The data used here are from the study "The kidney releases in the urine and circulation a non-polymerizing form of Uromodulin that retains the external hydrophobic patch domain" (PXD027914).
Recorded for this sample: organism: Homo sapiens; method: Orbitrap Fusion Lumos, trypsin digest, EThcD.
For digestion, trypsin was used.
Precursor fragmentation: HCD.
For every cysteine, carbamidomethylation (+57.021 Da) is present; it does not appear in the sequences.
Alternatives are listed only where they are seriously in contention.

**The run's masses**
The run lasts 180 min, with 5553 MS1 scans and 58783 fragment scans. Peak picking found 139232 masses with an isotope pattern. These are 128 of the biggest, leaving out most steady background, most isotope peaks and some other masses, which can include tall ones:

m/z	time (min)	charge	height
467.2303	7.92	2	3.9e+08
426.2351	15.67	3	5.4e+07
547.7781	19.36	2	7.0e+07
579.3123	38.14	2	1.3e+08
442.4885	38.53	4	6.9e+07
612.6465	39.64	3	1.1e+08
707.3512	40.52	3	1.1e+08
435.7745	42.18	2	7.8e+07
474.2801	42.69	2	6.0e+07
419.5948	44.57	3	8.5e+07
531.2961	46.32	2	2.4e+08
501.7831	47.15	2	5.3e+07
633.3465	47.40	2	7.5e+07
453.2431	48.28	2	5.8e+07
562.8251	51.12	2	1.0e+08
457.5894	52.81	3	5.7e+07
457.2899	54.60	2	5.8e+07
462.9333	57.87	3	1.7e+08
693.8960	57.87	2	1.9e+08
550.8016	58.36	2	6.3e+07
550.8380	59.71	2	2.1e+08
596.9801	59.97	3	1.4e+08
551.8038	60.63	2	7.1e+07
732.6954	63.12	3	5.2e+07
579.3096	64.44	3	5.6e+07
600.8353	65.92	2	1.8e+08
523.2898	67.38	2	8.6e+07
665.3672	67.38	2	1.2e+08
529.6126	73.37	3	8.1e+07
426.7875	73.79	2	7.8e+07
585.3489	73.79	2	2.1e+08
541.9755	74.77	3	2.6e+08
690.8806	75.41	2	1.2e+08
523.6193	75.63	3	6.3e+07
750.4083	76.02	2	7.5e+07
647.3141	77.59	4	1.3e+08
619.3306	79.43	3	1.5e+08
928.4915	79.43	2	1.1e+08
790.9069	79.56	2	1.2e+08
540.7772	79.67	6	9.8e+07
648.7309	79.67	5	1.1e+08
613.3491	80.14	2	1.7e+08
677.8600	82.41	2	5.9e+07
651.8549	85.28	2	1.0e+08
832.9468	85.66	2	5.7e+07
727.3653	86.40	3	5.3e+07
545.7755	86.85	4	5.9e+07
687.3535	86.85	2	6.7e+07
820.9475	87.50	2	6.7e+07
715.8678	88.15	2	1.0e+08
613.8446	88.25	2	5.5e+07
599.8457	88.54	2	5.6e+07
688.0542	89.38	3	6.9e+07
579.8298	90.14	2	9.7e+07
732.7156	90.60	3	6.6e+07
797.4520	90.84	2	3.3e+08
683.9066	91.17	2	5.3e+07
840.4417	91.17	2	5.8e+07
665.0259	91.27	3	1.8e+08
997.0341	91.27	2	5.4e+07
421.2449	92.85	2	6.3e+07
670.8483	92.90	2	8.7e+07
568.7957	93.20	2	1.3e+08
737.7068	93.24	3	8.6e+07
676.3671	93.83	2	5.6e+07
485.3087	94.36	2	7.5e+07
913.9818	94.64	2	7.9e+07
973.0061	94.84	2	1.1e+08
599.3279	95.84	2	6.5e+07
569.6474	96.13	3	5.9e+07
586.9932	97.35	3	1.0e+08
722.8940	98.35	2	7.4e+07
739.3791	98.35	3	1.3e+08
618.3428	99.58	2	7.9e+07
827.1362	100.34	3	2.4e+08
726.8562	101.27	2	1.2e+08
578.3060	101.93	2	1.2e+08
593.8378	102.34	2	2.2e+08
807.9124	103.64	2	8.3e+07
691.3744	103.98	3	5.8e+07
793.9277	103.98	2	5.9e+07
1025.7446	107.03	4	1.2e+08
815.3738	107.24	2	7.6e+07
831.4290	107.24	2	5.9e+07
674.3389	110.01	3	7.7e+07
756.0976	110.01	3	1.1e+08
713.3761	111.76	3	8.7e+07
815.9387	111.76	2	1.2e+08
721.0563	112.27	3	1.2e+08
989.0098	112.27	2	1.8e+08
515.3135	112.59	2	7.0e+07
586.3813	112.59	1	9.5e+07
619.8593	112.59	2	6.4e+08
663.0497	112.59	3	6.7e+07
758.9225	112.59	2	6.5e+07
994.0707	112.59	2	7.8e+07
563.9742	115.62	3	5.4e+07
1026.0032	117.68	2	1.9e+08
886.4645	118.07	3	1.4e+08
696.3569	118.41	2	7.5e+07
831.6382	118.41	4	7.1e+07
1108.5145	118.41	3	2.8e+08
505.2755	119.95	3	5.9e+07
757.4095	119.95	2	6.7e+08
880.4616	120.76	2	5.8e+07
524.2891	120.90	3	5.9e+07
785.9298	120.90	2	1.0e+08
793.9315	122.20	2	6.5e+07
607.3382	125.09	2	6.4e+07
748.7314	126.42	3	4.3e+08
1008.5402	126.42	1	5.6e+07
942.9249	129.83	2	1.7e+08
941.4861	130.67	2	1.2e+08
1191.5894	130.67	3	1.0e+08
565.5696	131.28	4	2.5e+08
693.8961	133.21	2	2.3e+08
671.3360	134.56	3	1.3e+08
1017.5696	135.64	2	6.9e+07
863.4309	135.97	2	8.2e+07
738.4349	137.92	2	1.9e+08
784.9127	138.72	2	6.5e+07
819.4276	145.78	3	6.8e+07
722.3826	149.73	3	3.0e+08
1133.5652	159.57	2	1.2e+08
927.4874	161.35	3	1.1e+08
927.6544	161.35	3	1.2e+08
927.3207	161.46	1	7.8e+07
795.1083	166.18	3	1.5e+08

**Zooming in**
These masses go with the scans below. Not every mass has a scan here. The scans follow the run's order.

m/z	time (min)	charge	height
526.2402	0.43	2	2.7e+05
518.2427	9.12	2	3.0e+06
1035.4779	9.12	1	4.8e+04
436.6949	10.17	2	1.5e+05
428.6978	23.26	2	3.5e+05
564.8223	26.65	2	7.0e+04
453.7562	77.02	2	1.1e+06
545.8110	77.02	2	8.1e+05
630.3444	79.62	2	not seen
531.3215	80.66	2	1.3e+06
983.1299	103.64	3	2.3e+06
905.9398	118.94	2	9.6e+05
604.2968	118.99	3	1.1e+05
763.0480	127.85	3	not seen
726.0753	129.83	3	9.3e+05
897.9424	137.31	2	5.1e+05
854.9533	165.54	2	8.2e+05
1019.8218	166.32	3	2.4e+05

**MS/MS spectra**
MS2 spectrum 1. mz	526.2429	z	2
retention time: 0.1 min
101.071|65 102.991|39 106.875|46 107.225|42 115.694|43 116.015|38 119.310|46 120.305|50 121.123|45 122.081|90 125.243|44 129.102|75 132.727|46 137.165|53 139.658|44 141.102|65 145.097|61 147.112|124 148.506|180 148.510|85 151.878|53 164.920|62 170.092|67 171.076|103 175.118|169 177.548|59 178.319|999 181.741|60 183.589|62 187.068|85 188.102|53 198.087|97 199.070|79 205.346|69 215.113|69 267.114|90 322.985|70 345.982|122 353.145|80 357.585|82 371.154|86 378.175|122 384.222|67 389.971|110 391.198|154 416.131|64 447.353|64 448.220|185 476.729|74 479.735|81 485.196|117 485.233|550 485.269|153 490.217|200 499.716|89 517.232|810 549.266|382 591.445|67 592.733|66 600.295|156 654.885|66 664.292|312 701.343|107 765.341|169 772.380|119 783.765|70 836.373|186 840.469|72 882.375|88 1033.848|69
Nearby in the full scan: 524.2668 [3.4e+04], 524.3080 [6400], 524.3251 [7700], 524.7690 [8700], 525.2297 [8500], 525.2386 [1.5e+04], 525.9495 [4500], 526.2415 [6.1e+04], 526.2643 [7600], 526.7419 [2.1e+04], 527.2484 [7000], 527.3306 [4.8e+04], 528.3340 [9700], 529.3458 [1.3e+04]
Assignments: 101.071 -> a1; 129.102 -> y1-H2O; 147.112 -> y1; 188.102 -> a2; 198.087 -> b2-H2O; 199.070 -> b2-NH3; 371.154 -> b4-NH3; 384.222 -> y4-CH4SO; 391.198 -> y3; 448.220 -> y4; 485.196 -> b5-H2O; 485.269 -> y5-CH4SO; 517.232 -> prec-H2O^2; 549.266 -> y5; 600.295 -> y6-CH4SO; 664.292 -> y6; 701.343 -> y7-CH4SO; 765.341 -> y7; 772.380 -> y8-CH4SO; 836.373 -> y8
Interpretation: QSATDTGPM[Oxidation]K
Certainty: 99%

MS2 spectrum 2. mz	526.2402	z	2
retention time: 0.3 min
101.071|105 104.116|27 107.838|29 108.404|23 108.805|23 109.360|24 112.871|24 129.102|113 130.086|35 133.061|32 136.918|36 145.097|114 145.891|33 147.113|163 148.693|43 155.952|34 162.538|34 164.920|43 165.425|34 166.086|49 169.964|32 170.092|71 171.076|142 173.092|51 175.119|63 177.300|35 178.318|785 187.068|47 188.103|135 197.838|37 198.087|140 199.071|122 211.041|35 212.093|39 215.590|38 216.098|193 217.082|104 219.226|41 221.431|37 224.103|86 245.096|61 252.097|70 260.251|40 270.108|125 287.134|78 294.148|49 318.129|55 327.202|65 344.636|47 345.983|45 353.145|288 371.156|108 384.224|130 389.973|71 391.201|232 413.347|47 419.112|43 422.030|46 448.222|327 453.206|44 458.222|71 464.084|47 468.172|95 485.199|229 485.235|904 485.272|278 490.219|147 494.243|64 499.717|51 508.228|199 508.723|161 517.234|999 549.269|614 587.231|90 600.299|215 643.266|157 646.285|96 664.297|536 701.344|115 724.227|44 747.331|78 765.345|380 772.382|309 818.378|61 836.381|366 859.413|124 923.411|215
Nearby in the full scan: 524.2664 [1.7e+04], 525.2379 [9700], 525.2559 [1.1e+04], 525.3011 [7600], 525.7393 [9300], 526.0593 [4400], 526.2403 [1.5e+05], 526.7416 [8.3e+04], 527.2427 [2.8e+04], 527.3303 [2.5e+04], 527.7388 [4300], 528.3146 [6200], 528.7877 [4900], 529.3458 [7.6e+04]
Same precursor as scan 1 and at about the same time. Recurring here: scan 1's y1, y3, y4, y5, y6, y7 and y8.
Assignments: 101.071 -> a1; 129.102 -> y1-H2O; 130.086 -> y1-NH3; 145.097 -> int AT-CO; 147.113 -> y1; 173.092 -> int AT; 188.103 -> a2; 198.087 -> b2-H2O; 199.071 -> b2-NH3; 216.098 -> b2; 217.082 -> int TD; 245.096 -> int PM[Oxidation]; 270.108 -> b3-NH3; 287.134 -> b3; 294.148 -> y2; 318.129 -> int TDT; 327.202 -> y3-CH4SO; 371.156 -> b4-NH3; 384.224 -> y4-CH4SO; 391.201 -> y3; 448.222 -> y4; 453.206 -> y9-H2O^2; 485.199 -> b5-H2O; 485.272 -> y5-CH4SO; 494.243 -> prec-CH4SO^2; 517.234 -> prec-H2O^2; 549.269 -> y5; 587.231 -> b6-NH3; 600.299 -> y6-CH4SO; 643.266 -> b7-H2O; 646.285 -> y6-H2O; 664.297 -> y6; 701.344 -> y7-CH4SO; 747.331 -> y7-H2O; 765.345 -> y7; 772.382 -> y8-CH4SO; 836.381 -> y8; 859.413 -> y9-CH4SO; 923.411 -> y9
Interpretation: QSATDTGPM[Oxidation]K
Certainty: 99%

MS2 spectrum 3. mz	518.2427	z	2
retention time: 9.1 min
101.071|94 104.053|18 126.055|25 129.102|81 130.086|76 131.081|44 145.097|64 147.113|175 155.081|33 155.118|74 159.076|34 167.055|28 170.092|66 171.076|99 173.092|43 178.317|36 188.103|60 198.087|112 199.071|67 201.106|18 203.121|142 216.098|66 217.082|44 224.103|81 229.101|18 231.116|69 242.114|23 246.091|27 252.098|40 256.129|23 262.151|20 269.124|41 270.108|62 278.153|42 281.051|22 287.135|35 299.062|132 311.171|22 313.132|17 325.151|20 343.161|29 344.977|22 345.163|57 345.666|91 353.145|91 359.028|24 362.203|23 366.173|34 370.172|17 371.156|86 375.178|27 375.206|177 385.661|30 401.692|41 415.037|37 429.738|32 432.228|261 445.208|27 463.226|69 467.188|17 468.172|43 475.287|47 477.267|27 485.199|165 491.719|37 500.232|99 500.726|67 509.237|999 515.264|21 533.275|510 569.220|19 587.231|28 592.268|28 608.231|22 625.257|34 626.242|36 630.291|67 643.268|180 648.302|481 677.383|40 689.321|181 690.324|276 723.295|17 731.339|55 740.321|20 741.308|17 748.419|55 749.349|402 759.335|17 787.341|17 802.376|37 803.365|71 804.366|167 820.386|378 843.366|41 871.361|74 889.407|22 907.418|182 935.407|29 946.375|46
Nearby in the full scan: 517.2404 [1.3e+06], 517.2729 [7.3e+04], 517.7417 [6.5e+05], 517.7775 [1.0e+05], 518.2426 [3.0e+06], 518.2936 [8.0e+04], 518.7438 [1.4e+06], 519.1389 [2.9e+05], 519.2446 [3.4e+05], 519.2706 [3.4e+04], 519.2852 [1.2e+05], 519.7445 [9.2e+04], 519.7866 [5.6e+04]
Against scan 2, the neutral mass is about 15.99 Da lighter. Shared peaks include scan 2's b2, b3 and y1. Shifted by that mass: that scan's y2 to 278.153, y3 to 375.206, y4 to 432.228, y5 to 533.275, y6 to 648.302.
Assignments: 101.071 -> a1; 104.053 -> M immonium; 129.102 -> y1-H2O; 130.086 -> y1-NH3; 131.081 -> int SA-CO; 145.097 -> int AT-CO; 147.113 -> y1; 155.081 -> int GP; 159.076 -> int SA; 173.092 -> int AT; 188.103 -> a2; 198.087 -> b2-H2O; 199.071 -> b2-NH3; 201.106 -> int PM-CO; 216.098 -> b2; 217.082 -> int TD; 229.101 -> int PM; 256.129 -> int TGP; 269.124 -> b3-H2O; 270.108 -> b3-NH3; 278.153 -> y2; 287.135 -> b3; 366.173 -> y7-H2O^2; 370.172 -> b4-H2O; 371.156 -> b4-NH3; 375.178 -> y7^2; 375.206 -> y3; 401.692 -> y8-H2O^2; 432.228 -> y4; 445.208 -> y9-H2O^2; 485.199 -> b5-H2O; 509.237 -> prec-H2O^2; 515.264 -> y5-H2O; 533.275 -> y5; 587.231 -> b6-NH3; 630.291 -> y6-H2O; 643.268 -> b7-H2O; 648.302 -> y6; 731.339 -> y7-H2O; 740.321 -> b8-H2O; 741.308 -> b8-NH3; 749.349 -> y7; 802.376 -> y8-H2O; 803.365 -> y8-NH3; 820.386 -> y8; 871.361 -> b9-H2O; 889.407 -> y9-H2O; 907.418 -> y9
Interpretation: QSATDTGPMK
Certainty: 99%

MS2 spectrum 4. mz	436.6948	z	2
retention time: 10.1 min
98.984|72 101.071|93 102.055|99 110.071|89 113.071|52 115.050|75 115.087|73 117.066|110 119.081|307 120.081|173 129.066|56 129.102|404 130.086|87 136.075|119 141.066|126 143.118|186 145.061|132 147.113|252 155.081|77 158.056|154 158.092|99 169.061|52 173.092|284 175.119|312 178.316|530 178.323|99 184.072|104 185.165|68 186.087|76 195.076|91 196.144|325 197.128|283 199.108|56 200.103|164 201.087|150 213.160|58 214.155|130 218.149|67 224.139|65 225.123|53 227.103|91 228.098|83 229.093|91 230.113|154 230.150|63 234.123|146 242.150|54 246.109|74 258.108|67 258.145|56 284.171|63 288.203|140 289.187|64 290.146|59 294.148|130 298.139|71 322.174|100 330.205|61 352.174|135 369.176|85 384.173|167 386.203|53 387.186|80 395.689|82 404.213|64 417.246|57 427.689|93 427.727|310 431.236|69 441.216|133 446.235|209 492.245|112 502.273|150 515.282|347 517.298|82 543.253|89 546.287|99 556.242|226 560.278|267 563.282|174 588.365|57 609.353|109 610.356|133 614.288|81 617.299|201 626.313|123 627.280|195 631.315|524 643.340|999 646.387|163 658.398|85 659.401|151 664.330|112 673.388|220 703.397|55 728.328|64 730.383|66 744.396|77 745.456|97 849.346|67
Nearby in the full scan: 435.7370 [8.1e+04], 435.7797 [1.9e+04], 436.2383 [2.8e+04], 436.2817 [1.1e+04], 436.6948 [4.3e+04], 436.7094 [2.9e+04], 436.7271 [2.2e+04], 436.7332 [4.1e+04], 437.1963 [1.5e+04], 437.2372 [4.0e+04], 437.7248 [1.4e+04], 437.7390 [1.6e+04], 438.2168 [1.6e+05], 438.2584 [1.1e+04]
Assignments: 117.066 -> a2; 120.081 -> F immonium; 129.102 -> y1-H2O; 130.086 -> y1-NH3; 145.061 -> b2; 147.113 -> y1; 228.098 -> b3-H2O; 230.150 -> y2-CH4SO; 246.109 -> b3; 294.148 -> y2; 384.173 -> y7-H2O^2; 427.689 -> prec-H2O^2; 441.216 -> y3; 492.245 -> y4-CH4SO; 556.242 -> y4; 563.282 -> y5-CH4SO; 627.280 -> y5; 664.330 -> y6-CH4SO; 728.328 -> y6
Interpretation: SGTADFM[Oxidation]K
Certainty: 90%

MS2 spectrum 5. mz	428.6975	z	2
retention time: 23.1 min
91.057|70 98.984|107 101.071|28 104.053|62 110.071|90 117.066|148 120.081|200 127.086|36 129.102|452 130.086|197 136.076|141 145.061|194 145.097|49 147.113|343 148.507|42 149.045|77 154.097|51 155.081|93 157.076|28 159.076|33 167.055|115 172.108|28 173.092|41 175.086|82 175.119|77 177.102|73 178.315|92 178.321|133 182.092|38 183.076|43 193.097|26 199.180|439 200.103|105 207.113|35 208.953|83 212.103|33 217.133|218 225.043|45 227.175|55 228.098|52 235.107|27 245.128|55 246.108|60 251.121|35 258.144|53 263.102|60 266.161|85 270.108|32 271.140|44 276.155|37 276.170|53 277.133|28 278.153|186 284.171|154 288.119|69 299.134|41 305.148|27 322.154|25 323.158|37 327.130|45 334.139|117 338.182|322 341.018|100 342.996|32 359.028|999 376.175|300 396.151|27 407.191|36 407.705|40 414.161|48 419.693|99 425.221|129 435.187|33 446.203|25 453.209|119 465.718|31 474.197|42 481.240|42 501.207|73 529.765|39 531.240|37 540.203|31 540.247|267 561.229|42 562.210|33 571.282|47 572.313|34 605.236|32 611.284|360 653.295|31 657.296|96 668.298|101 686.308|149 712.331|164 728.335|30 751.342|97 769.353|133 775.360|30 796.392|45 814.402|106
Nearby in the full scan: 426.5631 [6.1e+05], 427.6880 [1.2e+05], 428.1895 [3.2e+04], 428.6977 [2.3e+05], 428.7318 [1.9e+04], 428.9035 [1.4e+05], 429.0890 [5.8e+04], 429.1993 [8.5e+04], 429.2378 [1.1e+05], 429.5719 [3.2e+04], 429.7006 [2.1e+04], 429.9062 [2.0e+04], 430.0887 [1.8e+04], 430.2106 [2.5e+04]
Compared with scan 4, the neutral mass is about 15.99 Da lighter. Shared peaks include scan 4's b2, b3 and y1. Moved by the same mass: that scan's y2 to 278.153, y3 to 425.221, y4 to 540.247, y5 to 611.284, y6 to 712.331.
Assignments: 104.053 -> M immonium; 117.066 -> a2; 120.081 -> F immonium; 129.102 -> y1-H2O; 130.086 -> y1-NH3; 145.061 -> b2; 147.113 -> y1; 228.098 -> b3-H2O; 246.108 -> b3; 270.108 -> int TAD-H2O; 278.153 -> y2; 288.119 -> int TAD; 299.134 -> b4-H2O; 334.139 -> int ADF; 376.175 -> y7-H2O^2; 414.161 -> b5-H2O; 419.693 -> prec-H2O^2; 425.221 -> y3; 435.187 -> int TADF; 540.247 -> y4; 561.229 -> b6-H2O; 611.284 -> y5; 712.331 -> y6; 751.342 -> y7-H2O; 769.353 -> y7
Interpretation: SGTADFMK
Certainty: 99%

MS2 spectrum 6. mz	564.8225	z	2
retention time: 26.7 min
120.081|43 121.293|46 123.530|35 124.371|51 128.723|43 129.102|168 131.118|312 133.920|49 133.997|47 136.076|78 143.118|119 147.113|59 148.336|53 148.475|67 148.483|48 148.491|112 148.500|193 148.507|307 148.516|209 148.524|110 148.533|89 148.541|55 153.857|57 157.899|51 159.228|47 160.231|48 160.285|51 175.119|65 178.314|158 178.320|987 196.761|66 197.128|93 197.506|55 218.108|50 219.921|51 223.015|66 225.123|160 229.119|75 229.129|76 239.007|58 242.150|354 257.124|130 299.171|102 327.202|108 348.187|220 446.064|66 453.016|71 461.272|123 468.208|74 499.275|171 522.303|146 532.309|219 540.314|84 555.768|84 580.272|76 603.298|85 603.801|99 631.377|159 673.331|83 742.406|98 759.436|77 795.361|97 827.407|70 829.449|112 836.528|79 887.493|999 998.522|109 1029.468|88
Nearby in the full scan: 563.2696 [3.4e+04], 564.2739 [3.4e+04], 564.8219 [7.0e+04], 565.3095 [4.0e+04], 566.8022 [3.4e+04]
Assignments: 129.102 -> y1-H2O; 147.113 -> y1; 225.123 -> b2-NH3; 242.150 -> b2; 257.124 -> int QGA; 299.171 -> b3; 348.187 -> y3; 461.272 -> y4; 499.275 -> y10-H2O^2; 532.309 -> y5; 631.377 -> y6; 742.406 -> y7-NH3; 759.436 -> y7; 887.493 -> y9; 998.522 -> y10-NH3
Interpretation: LQGAQVAISNK
Certainty: 99%

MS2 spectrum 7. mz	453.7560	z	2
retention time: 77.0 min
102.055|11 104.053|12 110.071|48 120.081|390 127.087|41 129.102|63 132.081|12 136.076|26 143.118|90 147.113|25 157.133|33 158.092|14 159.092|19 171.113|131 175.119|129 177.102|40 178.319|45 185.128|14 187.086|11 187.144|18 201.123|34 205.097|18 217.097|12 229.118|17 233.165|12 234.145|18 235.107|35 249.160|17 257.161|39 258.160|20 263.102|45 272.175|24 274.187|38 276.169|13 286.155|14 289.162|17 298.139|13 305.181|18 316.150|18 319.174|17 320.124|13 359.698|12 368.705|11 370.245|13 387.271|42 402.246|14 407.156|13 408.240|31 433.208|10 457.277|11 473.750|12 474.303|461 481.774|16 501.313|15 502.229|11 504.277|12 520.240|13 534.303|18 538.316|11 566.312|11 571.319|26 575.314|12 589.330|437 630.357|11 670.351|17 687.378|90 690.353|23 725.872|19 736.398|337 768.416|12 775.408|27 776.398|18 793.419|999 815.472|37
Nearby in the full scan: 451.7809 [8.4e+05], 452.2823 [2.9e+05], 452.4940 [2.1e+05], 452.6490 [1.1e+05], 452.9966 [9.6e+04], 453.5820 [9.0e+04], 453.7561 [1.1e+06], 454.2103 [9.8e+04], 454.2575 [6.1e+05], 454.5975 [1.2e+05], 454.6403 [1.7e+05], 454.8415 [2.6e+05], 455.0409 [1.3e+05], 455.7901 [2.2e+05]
Assignments: 120.081 -> F immonium; 143.118 -> a2; 158.092 -> y1-NH3; 171.113 -> b2; 175.119 -> y1; 177.102 -> int GF-CO; 201.123 -> int SL; 205.097 -> int GF; 235.107 -> int FD-CO; 257.161 -> y2-NH3; 263.102 -> int FD; 274.187 -> y2; 298.139 -> int DSL-H2O; 316.150 -> int DSL; 320.124 -> int GFD; 359.698 -> y6-H2O^2; 368.705 -> y6^2; 370.245 -> y3-NH3; 387.271 -> y3; 407.156 -> int GFDS; 433.208 -> b4; 457.277 -> y4-NH3; 474.303 -> y4; 502.229 -> b5-H2O; 520.240 -> b5; 571.319 -> y5-H2O; 589.330 -> y5; 736.398 -> y6; 775.408 -> y7-H2O; 776.398 -> y7-NH3; 793.419 -> y7
Interpretation: LGFDSLVR
Certainty: 99%
Likely co-fragmented peptide: VWIFKGEVIGGR (3+, m/z 454.26): 286.155 -> b2; 289.162 -> y3; 402.246 -> y4; 501.313 -> y5; 630.357 -> y6; 687.378 -> y7; 815.472 -> y8

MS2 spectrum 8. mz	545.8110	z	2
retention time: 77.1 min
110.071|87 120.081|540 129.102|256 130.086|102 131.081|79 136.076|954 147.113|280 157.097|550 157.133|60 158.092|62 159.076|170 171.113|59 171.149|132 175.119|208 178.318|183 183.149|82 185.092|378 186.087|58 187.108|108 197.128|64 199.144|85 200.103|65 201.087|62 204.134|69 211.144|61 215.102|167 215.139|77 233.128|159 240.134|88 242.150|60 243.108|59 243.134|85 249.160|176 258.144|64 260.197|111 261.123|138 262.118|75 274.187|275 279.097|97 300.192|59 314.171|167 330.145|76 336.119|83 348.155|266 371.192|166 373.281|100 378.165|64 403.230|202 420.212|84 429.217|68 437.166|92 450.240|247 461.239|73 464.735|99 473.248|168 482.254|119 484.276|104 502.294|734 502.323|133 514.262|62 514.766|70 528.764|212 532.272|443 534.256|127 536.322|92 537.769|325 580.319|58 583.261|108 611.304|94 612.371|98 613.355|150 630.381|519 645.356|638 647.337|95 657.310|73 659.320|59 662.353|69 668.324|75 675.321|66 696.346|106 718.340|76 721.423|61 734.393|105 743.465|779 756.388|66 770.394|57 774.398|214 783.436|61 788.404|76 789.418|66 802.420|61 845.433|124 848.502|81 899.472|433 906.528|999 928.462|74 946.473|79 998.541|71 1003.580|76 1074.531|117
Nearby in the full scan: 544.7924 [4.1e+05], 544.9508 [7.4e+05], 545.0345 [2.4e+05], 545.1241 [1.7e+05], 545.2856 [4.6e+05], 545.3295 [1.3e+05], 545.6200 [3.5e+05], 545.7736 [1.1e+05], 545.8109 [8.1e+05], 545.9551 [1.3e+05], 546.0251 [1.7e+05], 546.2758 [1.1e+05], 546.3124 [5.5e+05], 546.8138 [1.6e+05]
Assignments: 129.102 -> y1-H2O; 130.086 -> y1-NH3; 136.076 -> Y immonium; 147.113 -> y1; 157.097 -> a2; 185.092 -> b2; 260.197 -> y2; 330.145 -> b3-H2O; 348.155 -> b3; 371.192 -> int IQE; 373.281 -> y3; 461.239 -> b4; 484.276 -> int IQEL; 502.294 -> y8^2; 502.323 -> y4; 534.256 -> int YIQE; 612.371 -> y5-H2O; 613.355 -> y5-NH3; 630.381 -> y5; 718.340 -> b6; 743.465 -> y6; 906.528 -> y7; 1003.580 -> y8
Interpretation: SPYIQELLK
Certainty: 99%
Likely co-fragmented peptide: EGLTHHISAQFNAELEEVR (4+, m/z 545.77): 175.119 -> y1; 274.187 -> y2; 403.230 -> y3; 532.272 -> y4; 645.356 -> y5; 675.321 -> b6; 774.398 -> y6; 788.404 -> b7; 845.433 -> y7; 946.473 -> b9; 1074.531 -> b10

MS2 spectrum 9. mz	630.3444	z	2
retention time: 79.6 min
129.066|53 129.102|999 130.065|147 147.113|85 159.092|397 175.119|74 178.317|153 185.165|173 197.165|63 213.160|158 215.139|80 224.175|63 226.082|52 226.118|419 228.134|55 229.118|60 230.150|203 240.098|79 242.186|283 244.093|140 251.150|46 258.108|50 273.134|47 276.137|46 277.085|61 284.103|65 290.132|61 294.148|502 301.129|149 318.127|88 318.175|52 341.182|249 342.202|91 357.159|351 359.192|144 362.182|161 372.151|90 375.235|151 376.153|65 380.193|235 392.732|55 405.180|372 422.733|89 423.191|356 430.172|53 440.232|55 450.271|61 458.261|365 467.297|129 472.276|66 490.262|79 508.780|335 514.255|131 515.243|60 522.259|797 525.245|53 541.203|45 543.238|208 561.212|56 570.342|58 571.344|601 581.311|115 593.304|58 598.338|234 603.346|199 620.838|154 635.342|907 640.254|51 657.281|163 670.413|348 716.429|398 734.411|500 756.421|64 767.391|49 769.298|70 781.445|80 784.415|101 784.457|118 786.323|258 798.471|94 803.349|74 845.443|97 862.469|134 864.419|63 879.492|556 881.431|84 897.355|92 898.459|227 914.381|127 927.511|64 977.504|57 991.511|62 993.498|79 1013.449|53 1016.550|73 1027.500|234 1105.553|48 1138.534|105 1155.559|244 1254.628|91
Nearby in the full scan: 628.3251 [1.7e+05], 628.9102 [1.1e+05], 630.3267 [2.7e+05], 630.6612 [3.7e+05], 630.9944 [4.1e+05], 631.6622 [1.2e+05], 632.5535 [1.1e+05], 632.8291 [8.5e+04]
Assignments: no ion series assigned
Interpretation: no reliable match
A peptide near this m/z would explain some peaks: KLPQMWNEQVIVEM[Oxidation]K (3+, m/z 630.33): 147.113 -> y1; 242.186 -> b2; 294.148 -> y2; 423.191 -> y3; 467.297 -> b4; 522.259 -> y4; 598.338 -> b5; 635.342 -> y5; 734.411 -> y6; 784.415 -> b6; 862.469 -> y7; 898.459 -> b7; 991.511 -> y8; 1027.500 -> b8; 1105.553 -> y9; 1155.559 -> b9; 1254.628 -> b10

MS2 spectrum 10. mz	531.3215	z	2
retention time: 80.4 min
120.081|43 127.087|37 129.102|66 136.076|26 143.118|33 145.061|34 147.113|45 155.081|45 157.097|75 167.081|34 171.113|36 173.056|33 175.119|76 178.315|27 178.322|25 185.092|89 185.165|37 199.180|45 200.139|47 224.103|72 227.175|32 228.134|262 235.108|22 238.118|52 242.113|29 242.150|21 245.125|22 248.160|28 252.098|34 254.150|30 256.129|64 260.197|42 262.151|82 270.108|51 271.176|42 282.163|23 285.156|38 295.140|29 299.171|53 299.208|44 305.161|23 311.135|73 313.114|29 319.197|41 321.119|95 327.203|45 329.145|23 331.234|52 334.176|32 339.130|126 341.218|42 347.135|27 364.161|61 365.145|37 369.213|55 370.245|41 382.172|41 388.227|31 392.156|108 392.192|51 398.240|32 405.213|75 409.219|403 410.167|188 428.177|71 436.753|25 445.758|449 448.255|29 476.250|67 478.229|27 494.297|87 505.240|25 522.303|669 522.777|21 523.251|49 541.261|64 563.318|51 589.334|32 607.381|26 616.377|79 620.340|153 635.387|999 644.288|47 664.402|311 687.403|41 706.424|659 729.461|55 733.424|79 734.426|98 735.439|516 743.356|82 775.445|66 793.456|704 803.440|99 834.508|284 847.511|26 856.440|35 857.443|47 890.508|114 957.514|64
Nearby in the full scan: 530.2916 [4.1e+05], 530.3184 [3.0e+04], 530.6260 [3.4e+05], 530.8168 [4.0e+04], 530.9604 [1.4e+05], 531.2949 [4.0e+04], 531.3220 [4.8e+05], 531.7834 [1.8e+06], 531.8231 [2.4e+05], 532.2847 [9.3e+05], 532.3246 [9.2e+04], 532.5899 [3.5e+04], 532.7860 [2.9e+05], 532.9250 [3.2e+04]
Assignments: 129.102 -> y1-H2O; 136.076 -> Y immonium; 147.113 -> y1; 200.139 -> a3; 228.134 -> b3; 260.197 -> y2; 299.208 -> a4; 327.203 -> b4; 331.234 -> y3; 370.245 -> a5; 398.240 -> b5; 494.297 -> y4; 607.381 -> y5; 664.402 -> y6; 735.439 -> y7; 834.508 -> y8
Interpretation: GGIVAGIYALK
Certainty: 99%
Likely co-fragmented peptide: DGPSALIFSR (2+, m/z 531.78): 173.056 -> b2; 175.119 -> y1; 262.151 -> y2; 270.108 -> b3; 409.219 -> y3; 428.177 -> b5; 522.303 -> y4; 541.261 -> b6; 635.387 -> y5; 706.424 -> y6; 793.456 -> y7; 890.508 -> y8

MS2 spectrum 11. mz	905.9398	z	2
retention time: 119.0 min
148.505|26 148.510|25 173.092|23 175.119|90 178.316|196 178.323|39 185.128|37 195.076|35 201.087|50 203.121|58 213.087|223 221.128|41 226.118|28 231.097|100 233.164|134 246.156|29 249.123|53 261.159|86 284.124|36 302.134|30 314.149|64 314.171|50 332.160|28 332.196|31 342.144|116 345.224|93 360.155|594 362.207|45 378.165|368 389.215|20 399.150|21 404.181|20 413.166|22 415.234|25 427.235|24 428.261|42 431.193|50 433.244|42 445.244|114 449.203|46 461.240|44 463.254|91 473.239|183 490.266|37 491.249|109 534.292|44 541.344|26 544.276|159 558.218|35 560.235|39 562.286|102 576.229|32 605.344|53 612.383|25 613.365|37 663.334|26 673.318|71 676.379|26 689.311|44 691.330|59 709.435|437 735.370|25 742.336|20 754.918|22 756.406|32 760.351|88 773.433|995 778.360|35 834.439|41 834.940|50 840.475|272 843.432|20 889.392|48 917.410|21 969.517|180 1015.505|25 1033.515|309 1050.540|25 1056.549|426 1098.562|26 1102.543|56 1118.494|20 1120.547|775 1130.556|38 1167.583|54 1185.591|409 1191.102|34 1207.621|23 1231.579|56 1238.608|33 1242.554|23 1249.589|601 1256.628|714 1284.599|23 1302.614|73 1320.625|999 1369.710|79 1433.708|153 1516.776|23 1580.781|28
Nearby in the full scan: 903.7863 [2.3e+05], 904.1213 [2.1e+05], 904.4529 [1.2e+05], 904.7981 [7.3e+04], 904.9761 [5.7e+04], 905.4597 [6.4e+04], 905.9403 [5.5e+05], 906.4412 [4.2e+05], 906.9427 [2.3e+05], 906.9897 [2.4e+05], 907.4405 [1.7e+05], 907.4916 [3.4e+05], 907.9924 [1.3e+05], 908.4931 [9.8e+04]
Assignments: 173.092 -> int AE-CO; 175.119 -> y1; 185.128 -> int IA; 201.087 -> int AE; 213.087 -> b2-H2O; 221.128 -> int TF-CO; 231.097 -> b2; 233.164 -> int FI-CO; 249.123 -> int TF; 261.159 -> int FI; 314.171 -> int IAE; 332.196 -> int FIA; 345.224 -> y3; 360.155 -> b3-H2O; 362.207 -> int TFI; 378.165 -> b3; 428.261 -> y4-CH4SO; 433.244 -> int TFIA; 461.240 -> int FIAE; 463.254 -> a4; 473.239 -> b4-H2O; 491.249 -> b4; 534.292 -> a5; 541.344 -> y5-CH4SO; 544.276 -> b5-H2O; 562.286 -> b5; 605.344 -> y5; 612.383 -> y6-CH4SO; 663.334 -> a6; 673.318 -> b6-H2O; 676.379 -> y6; 691.330 -> b6; 709.435 -> y7-CH4SO; 756.406 -> y7-NH3; 760.351 -> b7-H2O; 773.433 -> y7; 778.360 -> b7; 840.475 -> y8-CH4SO; 889.392 -> b8-H2O; 969.517 -> y9-CH4SO; 1015.505 -> y9-H2O; 1033.515 -> y9; 1056.549 -> y10-CH4SO; 1102.543 -> y10-H2O; 1120.547 -> y10; 1185.591 -> y11-CH4SO; 1231.579 -> y11-H2O; 1249.589 -> y11; 1256.628 -> y12-CH4SO; 1302.614 -> y12-H2O; 1320.625 -> y12; 1369.710 -> y13-CH4SO; 1433.708 -> y13; 1516.776 -> y14-CH4SO; 1580.781 -> y14
Interpretation: ETFIAESEMPALM[Oxidation]GLR
Certainty: 99%

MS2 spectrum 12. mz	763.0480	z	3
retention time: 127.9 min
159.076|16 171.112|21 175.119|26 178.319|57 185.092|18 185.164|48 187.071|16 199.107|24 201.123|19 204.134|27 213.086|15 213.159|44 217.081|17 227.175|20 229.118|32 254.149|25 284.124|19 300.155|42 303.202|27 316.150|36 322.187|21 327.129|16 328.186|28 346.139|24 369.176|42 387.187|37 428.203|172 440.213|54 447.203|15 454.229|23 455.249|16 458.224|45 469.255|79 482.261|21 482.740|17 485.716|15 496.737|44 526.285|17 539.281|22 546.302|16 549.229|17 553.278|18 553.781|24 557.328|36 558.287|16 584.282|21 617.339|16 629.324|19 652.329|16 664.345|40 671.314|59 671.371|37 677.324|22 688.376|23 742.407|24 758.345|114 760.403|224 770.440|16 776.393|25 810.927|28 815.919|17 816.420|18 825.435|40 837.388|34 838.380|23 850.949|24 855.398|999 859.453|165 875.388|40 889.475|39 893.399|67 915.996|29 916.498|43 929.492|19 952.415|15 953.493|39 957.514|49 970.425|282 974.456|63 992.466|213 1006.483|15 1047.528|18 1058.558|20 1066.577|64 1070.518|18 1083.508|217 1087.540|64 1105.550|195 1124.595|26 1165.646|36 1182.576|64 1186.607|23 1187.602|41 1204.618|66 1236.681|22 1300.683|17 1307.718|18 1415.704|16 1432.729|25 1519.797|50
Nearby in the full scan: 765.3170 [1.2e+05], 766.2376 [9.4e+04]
Assignments: 175.119 -> y1; 185.092 -> int PS; 185.164 -> int VL-CO; 201.123 -> int LD-CO; 213.086 -> int DP; 213.159 -> int VL; 217.081 -> b2; 229.118 -> int LD; 316.150 -> int TDV; 322.187 -> y2; 328.186 -> int DVL; 346.139 -> b3-H2O; 428.203 -> y7^2; 447.203 -> b8^2; 469.255 -> y3; 485.716 -> y8^2; 496.737 -> b9^2; 549.229 -> b5; 553.278 -> b10^2; 553.781 -> b10^2 13C; 584.282 -> y4; 671.314 -> y5; 677.324 -> b6; 758.345 -> y6; 837.388 -> y7-H2O; 855.398 -> y7; 875.388 -> b8-H2O; 893.399 -> b8; 952.415 -> y8-H2O; 953.493 -> y17-H2O^2; 970.425 -> y8; 974.456 -> b9-H2O; 992.466 -> b9; 1083.508 -> y9; 1087.540 -> b10-H2O; 1105.550 -> b10; 1182.576 -> y10; 1186.607 -> b11-H2O; 1187.602 -> b11-NH3; 1204.618 -> b11; 1300.683 -> b12-NH3; 1415.704 -> b13-NH3; 1432.729 -> b13
Interpretation: ESFANKTDVLVLDPSSDFFR
Certainty: 99%
Likely co-fragmented peptide: ASLDALPTPDAAVLQHAAGWVGK (3+, m/z 763.41): 159.076 -> b2; 204.134 -> y2; 303.202 -> y3; 387.187 -> b4; 458.224 -> b5; 546.302 -> y5; 617.339 -> y6; 688.376 -> y7; 825.435 -> y8; 1066.577 -> y10; 1165.646 -> y11; 1236.681 -> y12; 1307.718 -> y13; 1519.797 -> y15

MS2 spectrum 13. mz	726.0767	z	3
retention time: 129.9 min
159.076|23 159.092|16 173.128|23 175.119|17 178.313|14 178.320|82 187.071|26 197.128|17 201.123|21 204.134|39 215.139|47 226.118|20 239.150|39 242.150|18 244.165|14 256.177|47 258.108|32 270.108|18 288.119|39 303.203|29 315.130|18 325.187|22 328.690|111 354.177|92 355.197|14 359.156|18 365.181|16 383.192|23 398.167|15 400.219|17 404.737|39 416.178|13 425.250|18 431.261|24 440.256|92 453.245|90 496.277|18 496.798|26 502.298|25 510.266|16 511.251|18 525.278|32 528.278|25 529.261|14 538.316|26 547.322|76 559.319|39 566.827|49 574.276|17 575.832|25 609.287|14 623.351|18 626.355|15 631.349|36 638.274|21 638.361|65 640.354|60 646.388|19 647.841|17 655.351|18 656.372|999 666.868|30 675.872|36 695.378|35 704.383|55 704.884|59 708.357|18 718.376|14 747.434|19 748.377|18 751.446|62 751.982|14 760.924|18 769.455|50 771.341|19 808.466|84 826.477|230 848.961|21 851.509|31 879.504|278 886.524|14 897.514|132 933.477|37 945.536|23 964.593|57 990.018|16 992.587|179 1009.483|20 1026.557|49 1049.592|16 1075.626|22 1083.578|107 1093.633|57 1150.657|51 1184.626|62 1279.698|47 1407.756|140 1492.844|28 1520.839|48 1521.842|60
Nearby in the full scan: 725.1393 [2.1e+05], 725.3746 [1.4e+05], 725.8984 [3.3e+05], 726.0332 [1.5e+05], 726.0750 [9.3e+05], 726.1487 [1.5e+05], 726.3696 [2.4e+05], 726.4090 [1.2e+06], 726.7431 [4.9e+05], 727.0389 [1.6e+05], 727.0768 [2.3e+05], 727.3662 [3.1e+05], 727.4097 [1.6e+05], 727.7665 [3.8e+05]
Assignments: 159.076 -> int TG; 187.071 -> int GE; 197.128 -> int LT-H2O; 204.134 -> y2; 215.139 -> int LT; 226.118 -> int PGA; 239.150 -> b2-NH3; 242.150 -> int LGA; 256.177 -> b2; 258.108 -> int GEA; 270.108 -> int PGD; 288.119 -> int TGE; 303.203 -> y3; 315.130 -> int GEAG; 325.187 -> int GIPG; 328.690 -> y7^2; 354.177 -> int PGAQ; 359.156 -> int TGEA; 383.192 -> int PGDI; 404.737 -> b8^2; 431.261 -> y4; 440.256 -> b9^2; 453.245 -> int PGAQV; 496.277 -> int PGDIL; 496.798 -> b10^2; 502.298 -> y5; 510.266 -> int PGAQVG; 525.278 -> b5; 538.316 -> b11-H2O^2; 547.322 -> b11^2; 559.319 -> y6; 566.827 -> b12-H2O^2; 575.832 -> b12^2; 631.349 -> b13-H2O^2; 638.361 -> b6; 640.354 -> b13^2; 656.372 -> y7; 666.868 -> b14-H2O^2; 675.872 -> b14^2; 695.378 -> b15-H2O^2; 704.383 -> b15^2; 704.884 -> b15^2 13C; 751.446 -> b7; 760.924 -> b16^2; 769.455 -> y8; 808.466 -> b8; 826.477 -> y9; 851.509 -> a9; 879.504 -> b9; 897.514 -> y10; 964.593 -> a10; 992.587 -> b10; 1026.557 -> y11; 1075.626 -> b11-H2O; 1083.578 -> y12; 1093.633 -> b11; 1150.657 -> b12; 1184.626 -> y13; 1279.698 -> b13; 1407.756 -> b15; 1492.844 -> a16; 1520.839 -> b16; 1521.842 -> b16 13C
Interpretation: VRPGDILGALTGEAGIPGAQVGK
Certainty: 99%

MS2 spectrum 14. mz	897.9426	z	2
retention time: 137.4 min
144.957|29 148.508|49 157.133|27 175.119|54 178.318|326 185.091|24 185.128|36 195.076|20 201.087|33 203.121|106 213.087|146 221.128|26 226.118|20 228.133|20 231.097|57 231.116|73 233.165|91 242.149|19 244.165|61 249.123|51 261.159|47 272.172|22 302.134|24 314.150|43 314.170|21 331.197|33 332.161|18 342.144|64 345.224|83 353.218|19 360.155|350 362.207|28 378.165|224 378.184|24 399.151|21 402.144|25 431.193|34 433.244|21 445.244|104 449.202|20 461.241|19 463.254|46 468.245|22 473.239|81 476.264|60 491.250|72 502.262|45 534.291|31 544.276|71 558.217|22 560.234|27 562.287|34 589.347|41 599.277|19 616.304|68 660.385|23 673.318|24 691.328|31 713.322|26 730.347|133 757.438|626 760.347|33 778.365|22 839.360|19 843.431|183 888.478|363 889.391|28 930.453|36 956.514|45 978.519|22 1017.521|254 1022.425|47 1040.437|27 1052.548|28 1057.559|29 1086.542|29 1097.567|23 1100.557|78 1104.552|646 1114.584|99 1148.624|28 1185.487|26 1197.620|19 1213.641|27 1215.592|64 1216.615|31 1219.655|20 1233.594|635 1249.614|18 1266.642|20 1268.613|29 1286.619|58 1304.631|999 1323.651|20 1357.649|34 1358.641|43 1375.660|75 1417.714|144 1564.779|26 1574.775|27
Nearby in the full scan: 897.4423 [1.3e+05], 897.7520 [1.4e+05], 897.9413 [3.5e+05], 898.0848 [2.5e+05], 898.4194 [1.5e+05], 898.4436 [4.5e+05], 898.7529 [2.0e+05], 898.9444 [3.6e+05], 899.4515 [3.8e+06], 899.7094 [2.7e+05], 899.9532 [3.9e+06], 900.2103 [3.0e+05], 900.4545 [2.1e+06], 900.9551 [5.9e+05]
Compared with scan 11, this peptide measures about 15.99 Da lighter. Shared peaks include scan 11's b2, b3, b4, b5, b6, b7, y1 and y3. Moved by the same mass: scan 11's y5 to 589.347, y6 to 660.385, y7 to 757.438, y9 to 1017.521, y10 to 1104.552.
Assignments: 157.133 -> int IA-CO; 175.119 -> y1; 185.128 -> int IA; 201.087 -> int AE; 213.087 -> b2-H2O; 221.128 -> int TF-CO; 231.097 -> b2; 233.165 -> int FI-CO; 249.123 -> int TF; 261.159 -> int FI; 314.170 -> int IAE; 345.224 -> y3; 360.155 -> b3-H2O; 362.207 -> int TFI; 378.165 -> b3; 433.244 -> int TFIA; 461.241 -> int FIAE; 463.254 -> a4; 473.239 -> b4-H2O; 476.264 -> y4; 491.250 -> b4; 534.291 -> a5; 544.276 -> b5-H2O; 562.287 -> b5; 589.347 -> y5; 660.385 -> y6; 673.318 -> b6-H2O; 691.328 -> b6; 757.438 -> y7; 760.347 -> b7-H2O; 778.365 -> b7; 888.478 -> y8; 889.391 -> b8-H2O; 1017.521 -> y9; 1086.542 -> y10-H2O; 1104.552 -> y10; 1215.592 -> y11-H2O; 1233.594 -> y11; 1286.619 -> y12-H2O; 1304.631 -> y12; 1417.714 -> y13; 1564.779 -> y14
Interpretation: ETFIAESEMPALMGLR
Certainty: 99%

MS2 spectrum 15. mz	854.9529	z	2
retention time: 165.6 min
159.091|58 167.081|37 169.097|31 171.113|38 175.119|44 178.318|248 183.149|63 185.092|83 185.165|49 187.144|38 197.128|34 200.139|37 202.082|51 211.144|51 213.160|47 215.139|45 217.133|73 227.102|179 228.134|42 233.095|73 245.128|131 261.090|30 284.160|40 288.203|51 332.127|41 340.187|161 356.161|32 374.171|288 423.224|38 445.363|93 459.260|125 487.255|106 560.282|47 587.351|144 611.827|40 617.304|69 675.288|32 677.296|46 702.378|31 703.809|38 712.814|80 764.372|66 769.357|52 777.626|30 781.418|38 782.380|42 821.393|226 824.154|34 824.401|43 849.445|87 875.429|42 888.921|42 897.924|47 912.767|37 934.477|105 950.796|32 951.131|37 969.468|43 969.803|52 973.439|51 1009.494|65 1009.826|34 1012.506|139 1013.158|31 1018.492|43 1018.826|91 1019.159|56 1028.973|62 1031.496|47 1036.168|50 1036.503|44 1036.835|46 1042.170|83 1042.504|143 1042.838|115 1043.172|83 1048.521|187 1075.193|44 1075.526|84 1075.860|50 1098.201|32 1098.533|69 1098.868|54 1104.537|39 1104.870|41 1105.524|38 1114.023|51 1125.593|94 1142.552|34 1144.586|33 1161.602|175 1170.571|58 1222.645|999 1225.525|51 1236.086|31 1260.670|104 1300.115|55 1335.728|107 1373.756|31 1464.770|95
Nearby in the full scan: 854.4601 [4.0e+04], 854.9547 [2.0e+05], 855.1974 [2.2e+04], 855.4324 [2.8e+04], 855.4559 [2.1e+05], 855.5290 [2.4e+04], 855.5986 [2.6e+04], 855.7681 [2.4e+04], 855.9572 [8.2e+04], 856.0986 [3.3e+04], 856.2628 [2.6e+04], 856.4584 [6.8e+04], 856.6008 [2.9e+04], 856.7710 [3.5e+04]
Assignments: 175.119 -> y1; 217.133 -> a2; 245.128 -> b2; 288.203 -> y2; 340.187 -> int PEL; 356.161 -> b3-H2O; 374.171 -> b3; 459.260 -> a4; 487.255 -> b4; 587.351 -> y5; 611.827 -> y10^2; 702.378 -> y6; 781.418 -> y13^2; 849.445 -> y7; 1012.506 -> y8; 1104.537 -> b9-H2O; 1125.593 -> y9; 1222.645 -> y10; 1335.728 -> y11; 1464.770 -> y12
Interpretation: FPELPLYFDLGELR
Certainty: 99%

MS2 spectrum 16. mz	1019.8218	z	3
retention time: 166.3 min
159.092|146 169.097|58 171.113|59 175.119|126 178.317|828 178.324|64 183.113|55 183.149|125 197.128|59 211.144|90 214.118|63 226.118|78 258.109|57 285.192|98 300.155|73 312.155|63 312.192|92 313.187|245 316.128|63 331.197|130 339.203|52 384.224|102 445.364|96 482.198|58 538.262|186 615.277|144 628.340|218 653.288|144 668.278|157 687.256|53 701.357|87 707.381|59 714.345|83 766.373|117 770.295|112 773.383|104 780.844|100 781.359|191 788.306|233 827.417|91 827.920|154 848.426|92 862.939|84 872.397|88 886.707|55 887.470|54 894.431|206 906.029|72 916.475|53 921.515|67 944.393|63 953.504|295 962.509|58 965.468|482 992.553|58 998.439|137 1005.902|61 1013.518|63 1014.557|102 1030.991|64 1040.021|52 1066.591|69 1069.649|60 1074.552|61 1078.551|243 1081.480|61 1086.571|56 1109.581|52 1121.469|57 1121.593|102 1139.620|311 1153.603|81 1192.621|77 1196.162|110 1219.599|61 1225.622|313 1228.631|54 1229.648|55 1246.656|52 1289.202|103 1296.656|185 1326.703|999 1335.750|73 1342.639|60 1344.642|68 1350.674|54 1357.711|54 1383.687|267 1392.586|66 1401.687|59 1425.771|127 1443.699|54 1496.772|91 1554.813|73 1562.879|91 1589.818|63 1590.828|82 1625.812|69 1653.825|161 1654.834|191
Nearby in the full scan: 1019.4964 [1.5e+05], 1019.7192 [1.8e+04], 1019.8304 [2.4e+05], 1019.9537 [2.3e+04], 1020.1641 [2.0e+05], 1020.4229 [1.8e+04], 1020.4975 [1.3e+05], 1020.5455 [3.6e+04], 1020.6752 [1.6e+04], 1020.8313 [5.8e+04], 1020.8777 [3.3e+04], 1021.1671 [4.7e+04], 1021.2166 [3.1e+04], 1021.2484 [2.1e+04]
Assignments: 175.119 -> y1; 312.192 -> int TPI; 313.187 -> int IAQ; 538.262 -> y4; 653.288 -> y5; 687.256 -> b6; 766.373 -> y6; 770.295 -> b7-H2O; 780.844 -> b14^2; 788.306 -> b7; 894.431 -> y7; 965.468 -> y8; 998.439 -> b9; 1078.551 -> y9; 1081.480 -> b10-H2O; 1225.622 -> y10; 1296.656 -> y11; 1383.687 -> y12; 1496.772 -> y13; 1625.812 -> y14
Interpretation: THMMDATPITFGQELSAFIAQLDYAER with an M+1 precursor
Certainty: 95%

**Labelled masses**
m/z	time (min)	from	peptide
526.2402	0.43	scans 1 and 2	QSATDTGPM[Oxidation]K
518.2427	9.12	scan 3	QSATDTGPMK
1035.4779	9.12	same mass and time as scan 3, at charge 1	QSATDTGPMK
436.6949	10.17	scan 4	SGTADFM[Oxidation]K
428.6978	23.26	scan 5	SGTADFMK
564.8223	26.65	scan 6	LQGAQVAISNK
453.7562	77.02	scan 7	LGFDSLVR
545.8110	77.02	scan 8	SPYIQELLK
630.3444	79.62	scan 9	unlabelled
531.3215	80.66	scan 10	GGIVAGIYALK
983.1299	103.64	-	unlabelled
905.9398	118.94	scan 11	ETFIAESEMPALM[Oxidation]GLR
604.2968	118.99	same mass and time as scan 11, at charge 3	ETFIAESEMPALM[Oxidation]GLR
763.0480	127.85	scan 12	ESFANKTDVLVLDPSSDFFR
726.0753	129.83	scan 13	VRPGDILGALTGEAGIPGAQVGK
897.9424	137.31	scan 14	ETFIAESEMPALMGLR
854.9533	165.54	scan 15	FPELPLYFDLGELR
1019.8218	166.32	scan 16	THMMDATPITFGQELSAFIAQLDYAER with an M+1 precursor